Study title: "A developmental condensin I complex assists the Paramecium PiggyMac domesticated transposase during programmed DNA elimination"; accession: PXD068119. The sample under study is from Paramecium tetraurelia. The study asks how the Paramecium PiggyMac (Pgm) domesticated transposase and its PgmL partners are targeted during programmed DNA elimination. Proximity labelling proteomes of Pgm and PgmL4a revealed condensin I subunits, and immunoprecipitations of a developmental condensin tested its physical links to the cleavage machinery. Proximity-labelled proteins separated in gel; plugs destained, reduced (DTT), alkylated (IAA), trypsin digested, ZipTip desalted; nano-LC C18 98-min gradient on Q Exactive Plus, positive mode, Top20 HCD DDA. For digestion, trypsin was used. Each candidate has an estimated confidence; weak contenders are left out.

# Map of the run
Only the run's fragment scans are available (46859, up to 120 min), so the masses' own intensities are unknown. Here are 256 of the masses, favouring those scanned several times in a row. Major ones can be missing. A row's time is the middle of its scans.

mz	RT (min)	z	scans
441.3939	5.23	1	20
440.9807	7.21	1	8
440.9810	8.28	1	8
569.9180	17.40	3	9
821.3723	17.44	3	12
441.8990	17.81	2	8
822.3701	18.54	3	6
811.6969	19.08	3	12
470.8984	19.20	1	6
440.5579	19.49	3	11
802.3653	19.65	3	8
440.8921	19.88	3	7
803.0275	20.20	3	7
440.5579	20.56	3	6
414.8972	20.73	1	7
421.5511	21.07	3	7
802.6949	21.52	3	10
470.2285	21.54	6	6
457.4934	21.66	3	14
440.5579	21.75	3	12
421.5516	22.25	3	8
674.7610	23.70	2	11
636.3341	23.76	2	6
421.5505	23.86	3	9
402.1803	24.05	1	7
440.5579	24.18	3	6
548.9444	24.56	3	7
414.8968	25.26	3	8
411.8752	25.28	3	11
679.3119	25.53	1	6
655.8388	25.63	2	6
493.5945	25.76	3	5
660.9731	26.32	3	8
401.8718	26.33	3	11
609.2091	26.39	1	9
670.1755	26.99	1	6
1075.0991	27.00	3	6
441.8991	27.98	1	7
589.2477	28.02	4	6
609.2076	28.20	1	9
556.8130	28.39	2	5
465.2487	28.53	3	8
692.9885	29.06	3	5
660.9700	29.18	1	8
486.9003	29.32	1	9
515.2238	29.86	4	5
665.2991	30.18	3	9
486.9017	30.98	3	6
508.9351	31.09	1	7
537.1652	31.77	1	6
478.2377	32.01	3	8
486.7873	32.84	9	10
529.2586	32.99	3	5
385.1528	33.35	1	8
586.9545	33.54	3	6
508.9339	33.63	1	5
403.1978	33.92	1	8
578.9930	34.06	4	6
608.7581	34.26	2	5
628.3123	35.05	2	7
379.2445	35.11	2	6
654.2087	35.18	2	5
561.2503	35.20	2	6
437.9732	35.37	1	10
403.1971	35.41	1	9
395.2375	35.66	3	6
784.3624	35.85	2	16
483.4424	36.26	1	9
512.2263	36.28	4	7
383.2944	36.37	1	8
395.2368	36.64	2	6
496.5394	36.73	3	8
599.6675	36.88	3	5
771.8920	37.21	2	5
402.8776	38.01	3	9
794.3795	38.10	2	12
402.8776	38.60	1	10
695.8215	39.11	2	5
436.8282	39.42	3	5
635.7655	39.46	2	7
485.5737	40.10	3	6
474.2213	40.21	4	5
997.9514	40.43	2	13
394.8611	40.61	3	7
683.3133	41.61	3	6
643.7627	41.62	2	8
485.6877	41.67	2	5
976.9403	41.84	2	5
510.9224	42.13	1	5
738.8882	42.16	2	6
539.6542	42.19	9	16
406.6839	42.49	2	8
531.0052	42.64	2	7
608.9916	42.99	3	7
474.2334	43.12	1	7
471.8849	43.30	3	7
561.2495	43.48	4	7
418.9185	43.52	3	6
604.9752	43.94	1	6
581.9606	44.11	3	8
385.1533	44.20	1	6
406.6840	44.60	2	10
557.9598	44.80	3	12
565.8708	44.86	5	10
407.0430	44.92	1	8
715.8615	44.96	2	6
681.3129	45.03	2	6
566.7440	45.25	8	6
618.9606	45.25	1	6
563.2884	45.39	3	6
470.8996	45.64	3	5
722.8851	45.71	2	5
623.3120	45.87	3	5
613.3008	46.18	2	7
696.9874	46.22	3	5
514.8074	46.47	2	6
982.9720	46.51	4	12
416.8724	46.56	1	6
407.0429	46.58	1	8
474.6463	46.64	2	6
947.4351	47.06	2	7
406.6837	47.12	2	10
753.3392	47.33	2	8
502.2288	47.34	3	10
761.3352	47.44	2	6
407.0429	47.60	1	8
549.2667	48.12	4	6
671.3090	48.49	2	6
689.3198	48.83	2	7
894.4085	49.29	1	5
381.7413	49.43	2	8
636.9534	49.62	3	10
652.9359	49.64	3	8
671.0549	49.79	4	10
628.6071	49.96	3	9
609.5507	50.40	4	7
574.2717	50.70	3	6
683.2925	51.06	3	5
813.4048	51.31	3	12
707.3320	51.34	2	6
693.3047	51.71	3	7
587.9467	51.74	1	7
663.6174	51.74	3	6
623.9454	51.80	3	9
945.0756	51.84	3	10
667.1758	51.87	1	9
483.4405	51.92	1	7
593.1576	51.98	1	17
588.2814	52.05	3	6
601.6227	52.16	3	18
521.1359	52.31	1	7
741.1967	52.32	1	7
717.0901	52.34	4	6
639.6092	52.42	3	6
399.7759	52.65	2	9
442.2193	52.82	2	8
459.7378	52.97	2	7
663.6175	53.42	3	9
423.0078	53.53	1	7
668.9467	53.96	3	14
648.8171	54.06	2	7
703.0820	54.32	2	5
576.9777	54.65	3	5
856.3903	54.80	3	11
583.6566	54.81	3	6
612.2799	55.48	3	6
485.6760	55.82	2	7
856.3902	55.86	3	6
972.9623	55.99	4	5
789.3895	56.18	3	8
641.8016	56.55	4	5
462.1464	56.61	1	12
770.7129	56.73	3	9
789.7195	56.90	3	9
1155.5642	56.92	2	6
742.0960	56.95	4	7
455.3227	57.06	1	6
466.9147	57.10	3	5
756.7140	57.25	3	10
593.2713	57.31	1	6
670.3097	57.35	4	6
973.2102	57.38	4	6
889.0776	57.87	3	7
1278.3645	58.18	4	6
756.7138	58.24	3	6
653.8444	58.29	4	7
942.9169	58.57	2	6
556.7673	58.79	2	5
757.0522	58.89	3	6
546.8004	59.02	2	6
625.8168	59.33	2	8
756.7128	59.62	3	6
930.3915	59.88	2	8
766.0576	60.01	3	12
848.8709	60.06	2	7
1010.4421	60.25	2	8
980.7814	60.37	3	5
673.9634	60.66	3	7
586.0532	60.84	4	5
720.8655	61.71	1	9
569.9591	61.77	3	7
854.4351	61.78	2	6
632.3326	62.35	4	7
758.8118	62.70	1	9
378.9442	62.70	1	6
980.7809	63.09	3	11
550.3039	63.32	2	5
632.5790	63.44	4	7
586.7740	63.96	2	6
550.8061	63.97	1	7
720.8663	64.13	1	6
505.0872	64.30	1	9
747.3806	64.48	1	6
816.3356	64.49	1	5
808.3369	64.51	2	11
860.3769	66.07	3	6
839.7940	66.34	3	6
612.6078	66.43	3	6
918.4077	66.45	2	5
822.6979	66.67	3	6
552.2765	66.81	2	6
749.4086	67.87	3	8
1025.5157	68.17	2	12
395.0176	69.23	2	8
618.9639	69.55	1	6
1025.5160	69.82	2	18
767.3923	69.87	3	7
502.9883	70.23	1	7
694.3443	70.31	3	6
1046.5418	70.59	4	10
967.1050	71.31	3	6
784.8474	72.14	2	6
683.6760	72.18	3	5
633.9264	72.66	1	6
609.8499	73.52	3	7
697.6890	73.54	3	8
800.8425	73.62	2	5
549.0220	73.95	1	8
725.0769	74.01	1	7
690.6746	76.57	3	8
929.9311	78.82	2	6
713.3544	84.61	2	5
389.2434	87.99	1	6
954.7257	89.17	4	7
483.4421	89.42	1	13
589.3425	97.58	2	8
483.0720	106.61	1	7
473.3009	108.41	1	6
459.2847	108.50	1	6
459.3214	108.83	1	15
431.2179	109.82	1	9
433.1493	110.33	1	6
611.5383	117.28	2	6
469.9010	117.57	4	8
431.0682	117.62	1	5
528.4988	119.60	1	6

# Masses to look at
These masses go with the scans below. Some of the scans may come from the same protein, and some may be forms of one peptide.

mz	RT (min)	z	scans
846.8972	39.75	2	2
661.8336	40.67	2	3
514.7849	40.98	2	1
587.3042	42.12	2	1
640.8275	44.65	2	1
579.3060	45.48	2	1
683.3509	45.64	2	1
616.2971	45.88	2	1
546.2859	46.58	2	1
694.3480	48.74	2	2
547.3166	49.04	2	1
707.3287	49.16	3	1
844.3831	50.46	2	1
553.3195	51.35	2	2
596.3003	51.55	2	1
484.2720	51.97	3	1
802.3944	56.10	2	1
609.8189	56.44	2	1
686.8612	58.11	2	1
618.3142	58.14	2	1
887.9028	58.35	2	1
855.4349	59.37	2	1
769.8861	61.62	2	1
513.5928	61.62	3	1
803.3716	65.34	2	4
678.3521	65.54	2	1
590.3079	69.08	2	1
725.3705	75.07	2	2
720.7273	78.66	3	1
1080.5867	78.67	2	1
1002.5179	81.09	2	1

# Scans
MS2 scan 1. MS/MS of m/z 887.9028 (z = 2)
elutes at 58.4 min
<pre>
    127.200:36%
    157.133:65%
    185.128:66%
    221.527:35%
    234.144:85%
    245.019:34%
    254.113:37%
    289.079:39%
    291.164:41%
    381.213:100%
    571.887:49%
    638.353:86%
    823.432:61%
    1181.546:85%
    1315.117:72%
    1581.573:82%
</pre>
Suggested sequence: ALFDM[+15.9949]DQDGQGTVFSK
Posterior probability: 0.90
Not ruled out: nothing close
Peak assignments:
* 234.144 = y(2)
* 381.213 = y(3)
* 638.353 = y(6)
* 823.432 = y(8)
* 1181.546 = y(11)
* 185.128 = b(2)
* 157.133 = a(2)

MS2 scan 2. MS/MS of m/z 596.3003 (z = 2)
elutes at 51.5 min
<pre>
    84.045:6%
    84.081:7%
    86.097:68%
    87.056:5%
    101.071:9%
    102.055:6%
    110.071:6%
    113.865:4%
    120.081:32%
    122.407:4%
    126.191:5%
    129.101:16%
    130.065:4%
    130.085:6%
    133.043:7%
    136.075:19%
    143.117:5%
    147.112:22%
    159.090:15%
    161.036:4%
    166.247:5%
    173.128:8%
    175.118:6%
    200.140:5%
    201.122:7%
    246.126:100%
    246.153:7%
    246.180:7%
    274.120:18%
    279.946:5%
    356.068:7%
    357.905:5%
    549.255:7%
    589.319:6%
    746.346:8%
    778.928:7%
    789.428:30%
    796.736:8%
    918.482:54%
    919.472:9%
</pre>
Suggested sequence: C[+57.0215]IESLVDEVK
Posterior probability: 0.85
Not ruled out: something unlisted (0.15)
Peak assignments:
* 147.112 = y(1)
* 246.180 = y(2)
* 589.319 = y(5)
* 789.428 = y(7)
* 918.482 = y(8)
* 274.120 = b(2)
* 129.101 = y(1)-H2O
* 130.085 = y(1)-NH3
* 133.043 = a(1)
* 246.126 = a(2)
* 173.128 = internal SL-CO
* 201.122 = internal SL
* 84.045 = immonium E-H2O
* 84.081 = immonium K-NH3
* 86.097 = immonium L/I
* 102.055 = immonium E

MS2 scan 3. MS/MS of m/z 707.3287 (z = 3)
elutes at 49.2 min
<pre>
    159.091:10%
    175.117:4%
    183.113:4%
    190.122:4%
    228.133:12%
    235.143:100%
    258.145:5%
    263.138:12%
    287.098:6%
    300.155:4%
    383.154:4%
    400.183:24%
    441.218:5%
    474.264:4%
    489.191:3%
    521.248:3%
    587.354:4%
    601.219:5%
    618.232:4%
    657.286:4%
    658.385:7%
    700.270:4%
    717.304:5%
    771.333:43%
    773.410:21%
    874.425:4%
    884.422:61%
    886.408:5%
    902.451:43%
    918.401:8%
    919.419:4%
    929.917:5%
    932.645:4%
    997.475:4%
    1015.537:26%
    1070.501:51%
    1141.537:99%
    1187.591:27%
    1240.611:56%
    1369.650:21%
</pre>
Suggested sequence: YVSDTNAEVAWLNSEHER
Posterior probability: 0.99
Not ruled out: nothing close
Peak assignments:
* 175.117 = y(1)
* 441.218 = y(3)
* 657.286 = y(5)
* 771.333 = y(6)
* 884.422 = y(7)
* 1070.501 = y(8)
* 1141.537 = y(9)
* 1240.611 = y(10)
* 1369.650 = y(11)
* 263.138 = b(2)
* 235.143 = a(2)
* 228.133 = internal LN
* 300.155 = internal AEV
* 159.091 = immonium W

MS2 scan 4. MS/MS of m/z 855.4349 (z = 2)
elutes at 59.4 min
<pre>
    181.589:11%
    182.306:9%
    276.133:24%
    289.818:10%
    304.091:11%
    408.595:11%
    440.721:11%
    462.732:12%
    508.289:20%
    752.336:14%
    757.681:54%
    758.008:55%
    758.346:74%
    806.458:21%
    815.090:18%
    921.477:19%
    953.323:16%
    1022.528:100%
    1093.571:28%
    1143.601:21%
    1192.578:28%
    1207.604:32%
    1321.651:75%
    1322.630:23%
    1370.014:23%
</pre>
Suggested sequence: AFGLNNATDGQIVAYR
Posterior probability: 0.99
Not ruled out: nothing close
Peak assignments:
* 508.289 = y(4)
* 806.458 = y(7)
* 921.477 = y(8)
* 1022.528 = y(9)
* 1093.571 = y(10)
* 1207.604 = y(11)
* 1321.651 = y(12)
* 276.133 = b(3)

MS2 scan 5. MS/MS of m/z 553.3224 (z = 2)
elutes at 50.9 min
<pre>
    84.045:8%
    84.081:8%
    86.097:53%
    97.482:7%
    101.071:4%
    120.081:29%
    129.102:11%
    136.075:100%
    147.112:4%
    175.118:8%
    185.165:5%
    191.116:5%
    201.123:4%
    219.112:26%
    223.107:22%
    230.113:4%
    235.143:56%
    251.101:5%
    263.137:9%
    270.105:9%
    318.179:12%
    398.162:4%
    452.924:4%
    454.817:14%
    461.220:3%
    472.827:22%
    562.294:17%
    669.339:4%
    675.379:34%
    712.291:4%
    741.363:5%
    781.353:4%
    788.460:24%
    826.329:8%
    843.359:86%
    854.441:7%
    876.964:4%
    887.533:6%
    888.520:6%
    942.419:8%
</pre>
Suggested sequence: FAVLLQTGTR
Posterior probability: 0.99
Not ruled out: nothing close
Peak assignments:
* 175.118 = y(1)
* 562.294 = y(5)
* 675.379 = y(6)
* 788.460 = y(7)
* 887.533 = y(8)
* 219.112 = b(2)
* 318.179 = b(3)
* 191.116 = a(2)
* 84.045 = immonium Q-NH3
* 86.097 = immonium L/I
* 101.071 = immonium Q
* 120.081 = immonium F

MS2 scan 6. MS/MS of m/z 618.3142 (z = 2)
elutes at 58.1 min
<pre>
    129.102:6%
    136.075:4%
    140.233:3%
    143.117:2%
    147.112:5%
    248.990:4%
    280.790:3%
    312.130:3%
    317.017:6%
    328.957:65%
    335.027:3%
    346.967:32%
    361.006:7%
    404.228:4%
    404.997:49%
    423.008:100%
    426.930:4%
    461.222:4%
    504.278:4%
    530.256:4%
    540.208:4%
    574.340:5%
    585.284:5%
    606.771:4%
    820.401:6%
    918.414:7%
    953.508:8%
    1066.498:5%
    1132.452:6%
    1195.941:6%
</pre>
Suggested sequence: no reliable match

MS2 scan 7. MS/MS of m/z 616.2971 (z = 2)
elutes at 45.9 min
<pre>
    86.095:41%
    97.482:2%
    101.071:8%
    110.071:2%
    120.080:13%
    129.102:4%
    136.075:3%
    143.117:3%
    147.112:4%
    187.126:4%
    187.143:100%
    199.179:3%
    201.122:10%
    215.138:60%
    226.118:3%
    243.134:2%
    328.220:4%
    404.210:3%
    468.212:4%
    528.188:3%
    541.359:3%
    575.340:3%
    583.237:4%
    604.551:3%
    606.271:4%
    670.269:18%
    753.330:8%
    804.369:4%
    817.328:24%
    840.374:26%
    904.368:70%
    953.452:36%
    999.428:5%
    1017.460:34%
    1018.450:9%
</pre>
Suggested sequence: TLLSFSDM[+15.9949]SSK
Posterior probability: 0.99
Not ruled out: nothing close
Peak assignments:
* 147.112 = y(1)
* 468.212 = y(4)
* 583.237 = y(5)
* 670.269 = y(6)
* 817.328 = y(7)
* 904.368 = y(8)
* 1017.460 = y(9)
* 215.138 = b(2)
* 328.220 = b(3)
* 129.102 = y(1)-H2O
* 404.210 = y(4)-CH4SO
* 606.271 = y(6)-CH4SO
* 840.374 = y(8)-CH4SO
* 953.452 = y(9)-CH4SO
* 999.428 = y(9)-H2O
* 187.143 = a(2)
* 201.122 = internal LS
* 86.095 = immonium L/I
* 120.080 = immonium F

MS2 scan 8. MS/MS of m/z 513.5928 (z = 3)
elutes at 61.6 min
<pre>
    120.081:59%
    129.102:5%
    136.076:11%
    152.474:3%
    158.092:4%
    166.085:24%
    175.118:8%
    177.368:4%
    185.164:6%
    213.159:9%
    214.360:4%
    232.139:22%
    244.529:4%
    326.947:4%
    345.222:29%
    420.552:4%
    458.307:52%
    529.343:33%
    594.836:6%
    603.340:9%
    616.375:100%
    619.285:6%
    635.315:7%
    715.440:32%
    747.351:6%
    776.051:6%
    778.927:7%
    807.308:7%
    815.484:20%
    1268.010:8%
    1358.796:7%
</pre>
Suggested sequence: FTQAC[+57.0215]SEVSALLGR
Posterior probability: 0.99
Not ruled out: nothing close
Peak assignments:
* 175.118 = y(1)
* 232.139 = y(2)
* 345.222 = y(3)
* 458.307 = y(4)
* 529.343 = y(5)
* 616.375 = y(6)
* 715.440 = y(7)
* 158.092 = y(1)-NH3
* 120.081 = immonium F

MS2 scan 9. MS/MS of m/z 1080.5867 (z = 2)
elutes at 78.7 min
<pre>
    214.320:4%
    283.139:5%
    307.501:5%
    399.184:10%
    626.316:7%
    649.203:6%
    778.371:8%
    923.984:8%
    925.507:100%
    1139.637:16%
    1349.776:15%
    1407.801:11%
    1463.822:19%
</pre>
Suggested sequence: GQPVSDLGGPITIPVGPETLGR
Posterior probability: 0.60
Not ruled out: something unlisted (0.40)
Peak assignments:
* 925.507 = y(9)
* 1139.637 = y(11)
* 1349.776 = y(13)
* 1463.822 = y(15)
* 283.139 = b(3)
* 399.184 = internal PVSD

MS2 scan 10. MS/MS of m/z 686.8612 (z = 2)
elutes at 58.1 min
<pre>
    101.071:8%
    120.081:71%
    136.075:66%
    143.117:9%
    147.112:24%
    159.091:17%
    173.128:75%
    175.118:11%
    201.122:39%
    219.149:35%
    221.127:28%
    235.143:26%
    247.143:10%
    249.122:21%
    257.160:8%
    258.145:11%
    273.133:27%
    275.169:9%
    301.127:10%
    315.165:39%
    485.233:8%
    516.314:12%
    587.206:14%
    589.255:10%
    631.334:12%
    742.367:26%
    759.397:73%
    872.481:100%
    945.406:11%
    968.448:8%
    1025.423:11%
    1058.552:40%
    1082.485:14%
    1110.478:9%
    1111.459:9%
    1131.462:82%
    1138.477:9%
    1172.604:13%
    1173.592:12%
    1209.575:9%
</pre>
Suggested sequence: SLNWIQDQIQK
Posterior probability: 0.90
Not ruled out: nothing close
Peak assignments:
* 147.112 = y(1)
* 275.169 = y(2)
* 516.314 = y(4)
* 631.334 = y(5)
* 759.397 = y(6)
* 872.481 = y(7)
* 1058.552 = y(8)
* 1172.604 = y(9)
* 201.122 = b(2)
* 315.165 = b(3)
* 257.160 = y(2)-H2O
* 258.145 = y(2)-NH3
* 742.367 = y(6)-NH3
* 968.448 = b(8)-NH3
* 1209.575 = b(10)-NH3
* 173.128 = a(2)
* 273.133 = internal NW-CO
* 301.127 = internal NW
* 485.233 = internal IQDQ
* 101.071 = immonium Q
* 159.091 = immonium W

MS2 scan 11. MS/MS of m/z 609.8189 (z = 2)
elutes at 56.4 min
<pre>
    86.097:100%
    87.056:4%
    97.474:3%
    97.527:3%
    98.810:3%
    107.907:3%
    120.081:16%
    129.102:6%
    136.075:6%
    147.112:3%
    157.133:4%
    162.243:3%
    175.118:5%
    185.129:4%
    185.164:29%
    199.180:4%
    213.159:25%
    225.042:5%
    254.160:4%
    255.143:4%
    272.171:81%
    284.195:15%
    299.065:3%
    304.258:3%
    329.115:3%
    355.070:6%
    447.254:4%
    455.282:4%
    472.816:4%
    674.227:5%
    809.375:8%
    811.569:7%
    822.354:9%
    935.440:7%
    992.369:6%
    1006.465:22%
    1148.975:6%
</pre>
Suggested sequence: VIALQC[+57.0215]FDPR
Posterior probability: 0.99
Not ruled out: nothing close
Peak assignments:
* 175.118 = y(1)
* 272.171 = y(2)
* 822.354 = y(6)
* 935.440 = y(7)
* 1006.465 = y(8)
* 213.159 = b(2)
* 284.195 = b(3)
* 254.160 = y(2)-H2O
* 255.143 = y(2)-NH3
* 185.164 = a(2)
* 157.133 = internal IA-CO
* 185.129 = internal IA
* 86.097 = immonium L/I
* 120.081 = immonium F

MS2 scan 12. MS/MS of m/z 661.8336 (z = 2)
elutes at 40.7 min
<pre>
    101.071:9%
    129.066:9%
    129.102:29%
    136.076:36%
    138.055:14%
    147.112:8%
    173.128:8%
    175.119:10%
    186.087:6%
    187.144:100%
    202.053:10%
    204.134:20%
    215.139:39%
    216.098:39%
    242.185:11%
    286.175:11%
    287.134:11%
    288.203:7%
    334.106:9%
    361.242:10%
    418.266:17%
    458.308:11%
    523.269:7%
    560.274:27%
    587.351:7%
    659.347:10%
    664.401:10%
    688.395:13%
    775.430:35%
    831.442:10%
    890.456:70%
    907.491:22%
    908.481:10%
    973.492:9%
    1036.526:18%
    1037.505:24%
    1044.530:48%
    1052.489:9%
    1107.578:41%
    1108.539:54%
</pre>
Suggested sequence: TIAM[+15.9949]DSTEGLIR
Posterior probability: 0.99
Not ruled out: nothing close
Peak assignments:
* 175.119 = y(1)
* 288.203 = y(2)
* 458.308 = y(4)
* 587.351 = y(5)
* 688.395 = y(6)
* 775.430 = y(7)
* 890.456 = y(8)
* 1108.539 = y(10)
* 215.139 = b(2)
* 286.175 = b(3)
* 973.492 = y(9)-CH4SO
* 1044.530 = y(10)-CH4SO
* 187.144 = a(2)
* 334.106 = internal AM[+15.9949]D

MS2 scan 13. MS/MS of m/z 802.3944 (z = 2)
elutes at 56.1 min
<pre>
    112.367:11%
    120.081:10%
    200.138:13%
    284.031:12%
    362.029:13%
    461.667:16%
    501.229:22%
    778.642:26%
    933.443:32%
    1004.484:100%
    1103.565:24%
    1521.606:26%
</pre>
Suggested sequence: DSLNAVAGATADLEEK
Posterior probability: 0.60
Not ruled out: something unlisted (0.40)
Peak assignments:
* 933.443 = y(9)
* 1004.484 = y(10)
* 1103.565 = y(11)
* 501.229 = b(5)

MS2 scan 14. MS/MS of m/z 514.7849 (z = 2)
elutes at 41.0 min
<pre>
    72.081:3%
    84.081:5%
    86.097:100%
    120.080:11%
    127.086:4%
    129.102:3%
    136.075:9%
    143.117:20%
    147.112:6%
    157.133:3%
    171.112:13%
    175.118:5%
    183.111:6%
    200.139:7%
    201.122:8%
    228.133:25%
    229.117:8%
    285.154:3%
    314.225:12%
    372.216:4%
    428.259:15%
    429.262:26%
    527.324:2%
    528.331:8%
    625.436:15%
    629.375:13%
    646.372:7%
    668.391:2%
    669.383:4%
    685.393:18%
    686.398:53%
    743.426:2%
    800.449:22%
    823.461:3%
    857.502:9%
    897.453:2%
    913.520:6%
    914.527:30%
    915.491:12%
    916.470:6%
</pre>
Suggested sequence: LDGPSADIIK
Posterior probability: 0.99
Not ruled out: nothing close
Peak assignments:
* 147.112 = y(1)
* 646.372 = y(6)
* 743.426 = y(7)
* 372.216 = y(7)++
* 800.449 = y(8)
* 229.117 = b(2)
* 129.102 = y(1)-H2O
* 201.122 = a(2)
* 84.081 = immonium K-NH3
* 86.097 = immonium L/I

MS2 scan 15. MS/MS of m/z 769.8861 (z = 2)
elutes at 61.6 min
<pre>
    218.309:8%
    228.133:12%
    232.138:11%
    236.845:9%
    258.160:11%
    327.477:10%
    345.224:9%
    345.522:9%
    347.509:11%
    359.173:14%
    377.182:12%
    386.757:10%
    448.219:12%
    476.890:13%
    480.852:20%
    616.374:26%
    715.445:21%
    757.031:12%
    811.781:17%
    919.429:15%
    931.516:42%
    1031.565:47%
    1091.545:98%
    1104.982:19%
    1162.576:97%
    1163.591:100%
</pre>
Same neutral mass as scan 8, at another charge and at about the same time. Recurring here: that scan's y(2), y(3), y(6) and y(7).
Suggested sequence: FTQAC[+57.0215]SEVSALLGR
Posterior probability: 0.99
Not ruled out: nothing close
Peak assignments:
* 232.138 = y(2)
* 345.224 = y(3)
* 616.374 = y(6)
* 715.445 = y(7)
* 931.516 = y(9)
* 1091.545 = y(10)
* 1162.576 = y(11)
* 377.182 = b(3)
* 448.219 = b(4)
* 359.173 = b(3)-H2O

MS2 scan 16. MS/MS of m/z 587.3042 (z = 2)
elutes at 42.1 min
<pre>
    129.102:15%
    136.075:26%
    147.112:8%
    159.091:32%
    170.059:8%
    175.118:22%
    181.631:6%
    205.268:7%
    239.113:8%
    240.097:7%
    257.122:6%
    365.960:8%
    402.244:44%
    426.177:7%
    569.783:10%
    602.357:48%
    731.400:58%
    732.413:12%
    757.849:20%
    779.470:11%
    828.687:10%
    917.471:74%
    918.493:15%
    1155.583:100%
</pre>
Suggested sequence: QQWESLGAVR
Posterior probability: 0.99
Not ruled out: nothing close
Peak assignments:
* 175.118 = y(1)
* 402.244 = y(4)
* 602.357 = y(6)
* 731.400 = y(7)
* 917.471 = y(8)
* 257.122 = b(2)
* 239.113 = b(2)-H2O
* 240.097 = b(2)-NH3
* 426.177 = b(3)-NH3
* 159.091 = immonium W

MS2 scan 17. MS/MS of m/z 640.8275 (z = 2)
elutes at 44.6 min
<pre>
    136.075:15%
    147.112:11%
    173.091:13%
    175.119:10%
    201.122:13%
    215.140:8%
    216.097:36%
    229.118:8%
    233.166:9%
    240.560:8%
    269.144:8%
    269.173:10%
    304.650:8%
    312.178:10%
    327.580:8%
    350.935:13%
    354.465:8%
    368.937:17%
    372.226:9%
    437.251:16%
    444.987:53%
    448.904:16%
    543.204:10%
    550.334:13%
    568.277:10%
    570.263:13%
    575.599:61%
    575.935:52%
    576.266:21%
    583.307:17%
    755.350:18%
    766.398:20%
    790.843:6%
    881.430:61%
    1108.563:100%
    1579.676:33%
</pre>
Suggested sequence: ATGGLDSEIYVR
Posterior probability: 0.99
Not ruled out: nothing close
Peak assignments:
* 175.119 = y(1)
* 437.251 = y(3)
* 550.334 = y(4)
* 766.398 = y(6)
* 881.430 = y(7)
* 1108.563 = y(10)
* 173.091 = b(2)
* 216.097 = internal TGG
* 136.075 = immonium Y

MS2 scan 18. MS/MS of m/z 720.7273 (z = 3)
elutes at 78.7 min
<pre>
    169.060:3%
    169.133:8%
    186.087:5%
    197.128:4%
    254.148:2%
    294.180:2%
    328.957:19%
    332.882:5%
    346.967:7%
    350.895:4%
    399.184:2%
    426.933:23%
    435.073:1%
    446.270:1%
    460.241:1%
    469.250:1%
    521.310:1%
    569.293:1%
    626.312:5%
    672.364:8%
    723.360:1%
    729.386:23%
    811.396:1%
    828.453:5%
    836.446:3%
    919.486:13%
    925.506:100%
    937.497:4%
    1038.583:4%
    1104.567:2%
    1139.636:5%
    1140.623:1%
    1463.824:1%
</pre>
Suggested sequence: GQPVSDLGGPITIPVGPETLGR
Posterior probability: 0.99
Not ruled out: nothing close
Peak assignments:
* 446.270 = y(4)
* 672.364 = y(6)
* 729.386 = y(7)
* 828.453 = y(8)
* 925.506 = y(9)
* 1038.583 = y(10)
* 1139.636 = y(11)
* 1463.824 = y(15)
* 186.087 = b(2)
* 811.396 = b(9)
* 169.060 = b(2)-NH3
* 1104.567 = b(12)-H2O
* 169.133 = internal PV-CO
* 197.128 = internal PV
* 254.148 = internal PVG
* 399.184 = internal PVSD
* 569.293 = internal PVSDLG

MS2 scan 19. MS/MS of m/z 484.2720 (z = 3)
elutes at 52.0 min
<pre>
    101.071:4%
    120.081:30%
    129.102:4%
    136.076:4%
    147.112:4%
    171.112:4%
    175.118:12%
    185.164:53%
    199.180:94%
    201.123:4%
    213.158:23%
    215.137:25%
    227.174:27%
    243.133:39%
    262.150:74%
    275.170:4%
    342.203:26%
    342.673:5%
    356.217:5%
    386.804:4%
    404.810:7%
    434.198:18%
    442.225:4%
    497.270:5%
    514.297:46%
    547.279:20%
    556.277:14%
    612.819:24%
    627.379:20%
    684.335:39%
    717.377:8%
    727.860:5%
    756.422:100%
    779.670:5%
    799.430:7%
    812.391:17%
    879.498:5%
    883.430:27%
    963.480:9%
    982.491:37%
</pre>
Suggested sequence: LILEVAQHLGDSR
Posterior probability: 0.99
Not ruled out: nothing close
Peak assignments:
* 175.118 = y(1)
* 262.150 = y(2)
* 434.198 = y(4)
* 547.279 = y(5)
* 684.335 = y(6)
* 342.673 = y(6)++
* 812.391 = y(7)
* 883.430 = y(8)
* 442.225 = y(8)++
* 982.491 = y(9)
* 556.277 = y(10)++
* 612.819 = y(11)++
* 227.174 = b(2)
* 199.180 = a(2)
* 171.112 = internal VA
* 215.137 = internal LE-CO
* 243.133 = internal LE
* 356.217 = internal ILE
* 101.071 = immonium Q
Likely co-fragmented peptide: VIEIPLER/2 at m/z 484.79, with b(2) 213.158, b(3) 342.203, y(4) 514.297, y(5) 627.379, y(6) 756.422

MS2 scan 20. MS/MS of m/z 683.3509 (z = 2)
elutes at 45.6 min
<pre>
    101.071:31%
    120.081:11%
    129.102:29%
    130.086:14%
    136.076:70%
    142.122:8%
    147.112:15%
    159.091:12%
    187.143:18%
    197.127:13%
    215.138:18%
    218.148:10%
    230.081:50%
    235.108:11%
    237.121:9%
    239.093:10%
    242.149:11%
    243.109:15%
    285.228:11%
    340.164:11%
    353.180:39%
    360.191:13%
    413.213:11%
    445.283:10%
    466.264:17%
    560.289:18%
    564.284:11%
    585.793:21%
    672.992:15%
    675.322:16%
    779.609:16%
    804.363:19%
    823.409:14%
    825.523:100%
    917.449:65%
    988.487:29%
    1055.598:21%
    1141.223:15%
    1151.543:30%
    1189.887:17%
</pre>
Suggested sequence: ITYALEDDGQIK
Posterior probability: 0.99
Not ruled out: nothing close
Peak assignments:
* 147.112 = y(1)
* 445.283 = y(4)
* 560.289 = y(5)
* 675.322 = y(6)
* 804.363 = y(7)
* 917.449 = y(8)
* 988.487 = y(9)
* 1151.543 = y(10)
* 215.138 = b(2)
* 129.102 = y(1)-H2O
* 130.086 = y(1)-NH3
* 197.127 = b(2)-H2O
* 360.191 = b(3)-H2O
* 187.143 = a(2)
* 101.071 = immonium Q
* 136.076 = immonium Y

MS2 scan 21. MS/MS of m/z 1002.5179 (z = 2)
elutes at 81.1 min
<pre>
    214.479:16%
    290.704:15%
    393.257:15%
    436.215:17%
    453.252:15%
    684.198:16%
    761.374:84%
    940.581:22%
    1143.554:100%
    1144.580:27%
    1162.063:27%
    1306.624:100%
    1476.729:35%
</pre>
Suggested sequence: ALTELGIYPAVDPLDSSSR
Posterior probability: 0.90
Not ruled out: nothing close
Peak assignments:
* 436.215 = y(4)
* 761.374 = y(7)
* 1143.554 = y(11)
* 1306.624 = y(12)
* 1476.729 = y(14)

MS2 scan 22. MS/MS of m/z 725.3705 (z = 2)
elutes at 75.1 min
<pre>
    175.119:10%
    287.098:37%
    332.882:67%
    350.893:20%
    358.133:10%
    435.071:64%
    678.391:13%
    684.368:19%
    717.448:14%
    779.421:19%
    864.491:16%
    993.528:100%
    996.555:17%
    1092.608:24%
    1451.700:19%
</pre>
Suggested sequence: GNDAVESVYNLLR
Posterior probability: 0.99
Not ruled out: nothing close
Peak assignments:
* 175.119 = y(1)
* 678.391 = y(5)
* 864.491 = y(7)
* 993.528 = y(8)
* 1092.608 = y(9)
* 287.098 = b(3)
* 358.133 = b(4)

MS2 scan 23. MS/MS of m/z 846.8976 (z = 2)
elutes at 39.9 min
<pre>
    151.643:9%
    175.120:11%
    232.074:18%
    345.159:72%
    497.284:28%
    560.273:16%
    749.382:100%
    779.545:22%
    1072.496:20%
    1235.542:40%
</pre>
Suggested sequence: C[+57.0215]ALIYGQM[+15.9949]NEPPGAR
Posterior probability: 0.90
Not ruled out: nothing close
Peak assignments:
* 175.120 = y(1)
* 497.284 = y(5)
* 1072.496 = y(10)
* 1235.542 = y(11)
* 232.074 = b(2)
* 345.159 = b(3)

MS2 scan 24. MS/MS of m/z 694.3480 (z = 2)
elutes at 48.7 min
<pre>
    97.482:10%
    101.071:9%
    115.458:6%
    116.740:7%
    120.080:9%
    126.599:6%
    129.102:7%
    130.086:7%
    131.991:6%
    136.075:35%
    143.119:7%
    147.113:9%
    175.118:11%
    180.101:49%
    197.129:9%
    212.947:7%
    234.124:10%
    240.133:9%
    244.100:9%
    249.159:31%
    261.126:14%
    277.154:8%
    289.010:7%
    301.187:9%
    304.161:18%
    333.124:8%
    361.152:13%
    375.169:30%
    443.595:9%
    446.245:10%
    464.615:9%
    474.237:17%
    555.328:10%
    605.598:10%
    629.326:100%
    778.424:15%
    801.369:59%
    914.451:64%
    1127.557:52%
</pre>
Suggested sequence: IM[+15.9949]NVIGDPIDER
Posterior probability: 0.99
Not ruled out: nothing close
Peak assignments:
* 175.118 = y(1)
* 304.161 = y(2)
* 629.326 = y(5)
* 801.369 = y(7)
* 914.451 = y(8)
* 1127.557 = y(10)
* 261.126 = b(2)
* 375.169 = b(3)
* 474.237 = b(4)
* 197.129 = b(2)-CH4SO
* 446.245 = a(4)
* 361.152 = internal M[+15.9949]NV

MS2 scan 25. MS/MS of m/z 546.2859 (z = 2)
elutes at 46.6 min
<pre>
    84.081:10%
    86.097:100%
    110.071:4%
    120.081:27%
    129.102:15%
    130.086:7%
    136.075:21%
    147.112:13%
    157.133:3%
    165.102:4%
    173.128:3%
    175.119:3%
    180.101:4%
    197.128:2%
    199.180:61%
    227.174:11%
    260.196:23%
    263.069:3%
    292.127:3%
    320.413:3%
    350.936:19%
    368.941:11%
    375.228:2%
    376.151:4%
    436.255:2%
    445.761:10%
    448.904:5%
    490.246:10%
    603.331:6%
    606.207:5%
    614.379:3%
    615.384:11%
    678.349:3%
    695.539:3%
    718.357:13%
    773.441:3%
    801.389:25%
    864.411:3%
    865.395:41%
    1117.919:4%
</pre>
Suggested sequence: LIM[+15.9949]DIDDIK
Posterior probability: 0.99
Not ruled out: nothing close
Peak assignments:
* 147.112 = y(1)
* 260.196 = y(2)
* 375.228 = y(3)
* 490.246 = y(4)
* 603.331 = y(5)
* 718.357 = y(6)
* 865.395 = y(7)
* 227.174 = b(2)
* 129.102 = y(1)-H2O
* 130.086 = y(1)-NH3
* 801.389 = y(7)-CH4SO
* 199.180 = a(2)
* 263.069 = internal M[+15.9949]D
* 376.151 = internal IM[+15.9949]D
* 84.081 = immonium K-NH3
* 86.097 = immonium L/I

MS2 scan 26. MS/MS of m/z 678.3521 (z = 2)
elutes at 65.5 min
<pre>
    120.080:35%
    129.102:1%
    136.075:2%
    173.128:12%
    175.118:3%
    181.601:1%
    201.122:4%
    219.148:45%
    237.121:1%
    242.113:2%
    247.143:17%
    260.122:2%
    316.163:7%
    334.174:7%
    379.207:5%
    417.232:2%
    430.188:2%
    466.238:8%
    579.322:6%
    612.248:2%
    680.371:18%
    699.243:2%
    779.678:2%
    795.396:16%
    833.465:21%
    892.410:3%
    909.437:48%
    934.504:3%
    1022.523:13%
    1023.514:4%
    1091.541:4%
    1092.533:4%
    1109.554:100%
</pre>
Suggested sequence: FVSLNDTISGFR
Posterior probability: 0.99
Not ruled out: nothing close
Peak assignments:
* 175.118 = y(1)
* 379.207 = y(3)
* 466.238 = y(4)
* 579.322 = y(5)
* 680.371 = y(6)
* 795.396 = y(7)
* 909.437 = y(8)
* 1022.523 = y(9)
* 1109.554 = y(10)
* 247.143 = b(2)
* 334.174 = b(3)
* 892.410 = y(8)-NH3
* 1091.541 = y(10)-H2O
* 1092.533 = y(10)-NH3
* 316.163 = b(3)-H2O
* 219.148 = a(2)
* 173.128 = internal SL-CO
* 201.122 = internal SL
* 430.188 = internal SLND
* 120.080 = immonium F

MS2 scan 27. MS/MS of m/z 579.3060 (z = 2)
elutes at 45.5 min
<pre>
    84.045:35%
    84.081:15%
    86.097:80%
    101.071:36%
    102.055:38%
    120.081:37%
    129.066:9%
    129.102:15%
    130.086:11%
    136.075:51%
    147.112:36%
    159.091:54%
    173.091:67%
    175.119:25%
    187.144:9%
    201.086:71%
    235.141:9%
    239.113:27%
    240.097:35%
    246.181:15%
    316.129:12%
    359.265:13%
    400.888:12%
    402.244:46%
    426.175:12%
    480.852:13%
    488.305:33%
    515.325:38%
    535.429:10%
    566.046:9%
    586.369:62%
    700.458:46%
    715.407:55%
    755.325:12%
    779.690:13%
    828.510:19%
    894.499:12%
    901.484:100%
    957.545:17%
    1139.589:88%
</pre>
Suggested sequence: QQWEALGAVR
Posterior probability: 0.99
Not ruled out: nothing close
Peak assignments:
* 175.119 = y(1)
* 402.244 = y(4)
* 515.325 = y(5)
* 586.369 = y(6)
* 715.407 = y(7)
* 901.484 = y(8)
* 239.113 = b(2)-H2O
* 240.097 = b(2)-NH3
* 426.175 = b(3)-NH3
* 101.071 = a(1)
* 129.066 = internal GA
* 173.091 = internal EA-CO
* 201.086 = internal EA
* 316.129 = internal WE
* 84.045 = immonium E-H2O
* 86.097 = immonium L/I
* 102.055 = immonium E
* 159.091 = immonium W

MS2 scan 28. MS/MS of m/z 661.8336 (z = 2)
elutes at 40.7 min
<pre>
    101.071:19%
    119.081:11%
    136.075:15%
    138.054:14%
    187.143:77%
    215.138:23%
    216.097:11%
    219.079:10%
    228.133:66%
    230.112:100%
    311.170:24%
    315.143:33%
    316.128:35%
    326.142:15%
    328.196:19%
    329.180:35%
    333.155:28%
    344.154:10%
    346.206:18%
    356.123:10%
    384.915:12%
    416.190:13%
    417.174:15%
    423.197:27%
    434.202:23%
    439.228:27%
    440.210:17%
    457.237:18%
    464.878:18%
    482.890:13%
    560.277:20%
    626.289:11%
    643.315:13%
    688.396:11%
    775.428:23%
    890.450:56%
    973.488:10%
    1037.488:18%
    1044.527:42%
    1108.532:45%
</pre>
Same precursor as scan 12 and at about the same time. Recurring here: that scan's b(2), y(6), y(7), y(8) and y(10).
Suggested sequence: TIAM[+15.9949]DSTEGLIR
Posterior probability: 0.90
Not ruled out: nothing close
Peak assignments:
* 688.396 = y(6)
* 775.428 = y(7)
* 890.450 = y(8)
* 1037.488 = y(9)
* 1108.532 = y(10)
* 215.138 = b(2)
* 973.488 = y(9)-CH4SO
* 1044.527 = y(10)-CH4SO
* 187.143 = a(2)

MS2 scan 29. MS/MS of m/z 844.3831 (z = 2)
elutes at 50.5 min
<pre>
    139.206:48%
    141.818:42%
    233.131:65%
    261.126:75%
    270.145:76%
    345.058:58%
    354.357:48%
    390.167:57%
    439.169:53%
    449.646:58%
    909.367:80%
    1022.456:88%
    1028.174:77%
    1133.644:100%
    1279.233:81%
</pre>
Suggested sequence: M[+15.9949]IEYLLSM[+15.9949]DSDNPK
Posterior probability: 0.75
Not ruled out: something unlisted (0.25)
Peak assignments:
* 909.367 = y(8)
* 1022.456 = y(9)
* 261.126 = b(2)
* 390.167 = b(3)
* 233.131 = a(2)

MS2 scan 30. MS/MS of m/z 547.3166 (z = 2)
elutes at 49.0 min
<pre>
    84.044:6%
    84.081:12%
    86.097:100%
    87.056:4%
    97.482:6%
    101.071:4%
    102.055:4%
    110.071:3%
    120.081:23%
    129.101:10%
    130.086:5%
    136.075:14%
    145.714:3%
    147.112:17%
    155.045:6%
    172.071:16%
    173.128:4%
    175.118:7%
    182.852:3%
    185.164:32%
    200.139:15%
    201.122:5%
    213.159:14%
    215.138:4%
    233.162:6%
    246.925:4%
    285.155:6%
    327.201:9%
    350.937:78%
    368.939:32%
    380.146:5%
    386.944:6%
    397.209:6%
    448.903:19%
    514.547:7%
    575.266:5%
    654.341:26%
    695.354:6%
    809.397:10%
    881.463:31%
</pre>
Suggested sequence: LVNIGSISYK
Posterior probability: 0.95
Not ruled out: nothing close
Peak assignments:
* 147.112 = y(1)
* 397.209 = y(3)
* 654.341 = y(6)
* 881.463 = y(8)
* 213.159 = b(2)
* 327.201 = b(3)
* 129.101 = y(1)-H2O
* 130.086 = y(1)-NH3
* 185.164 = a(2)
* 173.128 = internal SI-CO
* 201.122 = internal SI
* 285.155 = internal NIG
* 84.081 = immonium K-NH3
* 86.097 = immonium L/I
* 87.056 = immonium N
* 136.075 = immonium Y

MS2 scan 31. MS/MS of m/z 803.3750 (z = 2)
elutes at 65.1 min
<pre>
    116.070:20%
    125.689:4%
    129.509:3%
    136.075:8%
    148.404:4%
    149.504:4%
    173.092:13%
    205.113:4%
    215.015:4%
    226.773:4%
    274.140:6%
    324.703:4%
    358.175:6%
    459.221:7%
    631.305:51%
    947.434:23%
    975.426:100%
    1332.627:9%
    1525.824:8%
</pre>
Suggested sequence: no confident match

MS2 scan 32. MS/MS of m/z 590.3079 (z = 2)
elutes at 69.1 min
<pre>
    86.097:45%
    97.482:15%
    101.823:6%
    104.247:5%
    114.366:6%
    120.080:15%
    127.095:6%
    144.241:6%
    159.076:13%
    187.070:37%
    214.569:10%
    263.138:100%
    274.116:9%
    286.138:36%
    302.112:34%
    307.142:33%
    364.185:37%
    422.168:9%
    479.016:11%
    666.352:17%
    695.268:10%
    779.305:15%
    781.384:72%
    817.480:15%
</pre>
Suggested sequence: DAVIFLVDC[+57.0215]K
Posterior probability: 0.99
Not ruled out: nothing close
Peak assignments:
* 307.142 = y(2)
* 422.168 = y(3)
* 781.384 = y(6)
* 187.070 = b(2)
* 286.138 = b(3)
* 159.076 = a(2)
* 86.097 = immonium L/I
* 120.080 = immonium F

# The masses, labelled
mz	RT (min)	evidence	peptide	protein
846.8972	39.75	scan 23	C[+57.0215]ALIYGQM[+15.9949]NEPPGAR	ATP synthase subunit beta (A0CHE4)
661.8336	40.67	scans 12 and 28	TIAM[+15.9949]DSTEGLIR	ATP synthase subunit beta (A0CHE4)
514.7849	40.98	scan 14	LDGPSADIIK	ku70-2
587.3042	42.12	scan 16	QQWESLGAVR	a variant or close relative of Uncharacterized protein (A0E122)
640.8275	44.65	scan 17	ATGGLDSEIYVR	Uncharacterized protein (A0E5P6)
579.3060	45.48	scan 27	QQWEALGAVR	Uncharacterized protein (A0E122)
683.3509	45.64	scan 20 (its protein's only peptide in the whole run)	ITYALEDDGQIK	Activator of Hsp90 ATPase AHSA1-like N-terminal domain-containing protein (A0BQT8) (rests on one peptide)
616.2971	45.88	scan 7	TLLSFSDM[+15.9949]SSK	FPL domain-containing protein (A0EIR0)
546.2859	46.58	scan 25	LIM[+15.9949]DIDDIK	ku70-2
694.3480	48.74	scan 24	IM[+15.9949]NVIGDPIDER	ATP synthase subunit beta (A0CHE4)
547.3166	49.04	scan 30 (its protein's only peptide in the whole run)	LVNIGSISYK	NAD7 (rests on one peptide)
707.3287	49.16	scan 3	YVSDTNAEVAWLNSEHER	Uncharacterized protein (A0E122)
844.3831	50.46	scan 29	M[+15.9949]IEYLLSM[+15.9949]DSDNPK (uncertain)	FPL domain-containing protein (A0EIR0), if the peptide is right
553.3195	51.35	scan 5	FAVLLQTGTR	Uncharacterized protein (A0E122)
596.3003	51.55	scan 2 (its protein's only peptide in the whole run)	C[+57.0215]IESLVDEVK	Uncharacterized protein (A0CYH9) (rests on one peptide)
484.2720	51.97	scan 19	LILEVAQHLGDSR	ATP synthase subunit beta (A0CHE4)
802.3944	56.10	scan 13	DSLNAVAGATADLEEK (uncertain)	Uncharacterized protein (A0E122), if the peptide is right
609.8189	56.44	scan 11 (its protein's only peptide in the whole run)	VIALQC[+57.0215]FDPR	START domain-containing protein (A0DL43) (rests on one peptide)
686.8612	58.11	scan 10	SLNWIQDQIQK	FPL domain-containing protein (A0EIR0)
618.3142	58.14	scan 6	no label	-
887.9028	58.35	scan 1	ALFDM[+15.9949]DQDGQGTVFSK	ku70-2
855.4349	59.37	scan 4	AFGLNNATDGQIVAYR	Uncharacterized protein (A0E5P6)
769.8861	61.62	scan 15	FTQAC[+57.0215]SEVSALLGR	ATP synthase subunit beta (A0CHE4)
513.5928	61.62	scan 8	FTQAC[+57.0215]SEVSALLGR	ATP synthase subunit beta (A0CHE4)
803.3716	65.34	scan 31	no label	-
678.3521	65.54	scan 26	FVSLNDTISGFR	ATP synthase subunit beta (A0CHE4)
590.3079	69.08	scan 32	DAVIFLVDC[+57.0215]K	ku70-2
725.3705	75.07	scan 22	GNDAVESVYNLLR	Uncharacterized protein (A0E122)
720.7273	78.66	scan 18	GQPVSDLGGPITIPVGPETLGR	ATP synthase subunit beta (A0CHE4)
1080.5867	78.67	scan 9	GQPVSDLGGPITIPVGPETLGR (uncertain)	ATP synthase subunit beta (A0CHE4), if the peptide is right
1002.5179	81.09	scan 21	ALTELGIYPAVDPLDSSSR	ATP synthase subunit beta (A0CHE4)

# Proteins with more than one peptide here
- Scans 1, 14, 25 and 32: 4 peptides of Chromosome undetermined scaffold_25, whole genome shotgun sequence (ku70-2, Q4LBE8). These scans cover residues 39-48, 50-65, 111-120 and 257-265 of its 603 residues.
- Scans 3, 5, 16, 22 and 27: 5 peptides of Uncharacterized protein (GSPATT00022158001, A0E122) or of its close relatives. Scan 13 may belong here too.
- Scans 4 and 17: 2 peptides of Uncharacterized protein (GSPATT00003475001, A0E5P6). These scans cover residues 18-29 and 82-97 of its 213 residues.
- Scans 7 and 10: 2 peptides of FPL domain-containing protein (GSPATT00027530001, A0EIR0). These scans cover residues 319-329 and 458-468 of its 541 residues. Scan 29 may belong here too.
- Scans 8, 12, 15, 18, 19, 21, 23, 24, 26 and 28: 8 peptides of ATP synthase subunit beta (GSPATT00038313001, A0CHE4). These scans cover residues 66-78, 81-126, 235-249, 281-294, 358-376 and 451-462 of its 499 residues. Scan 9 may belong here too.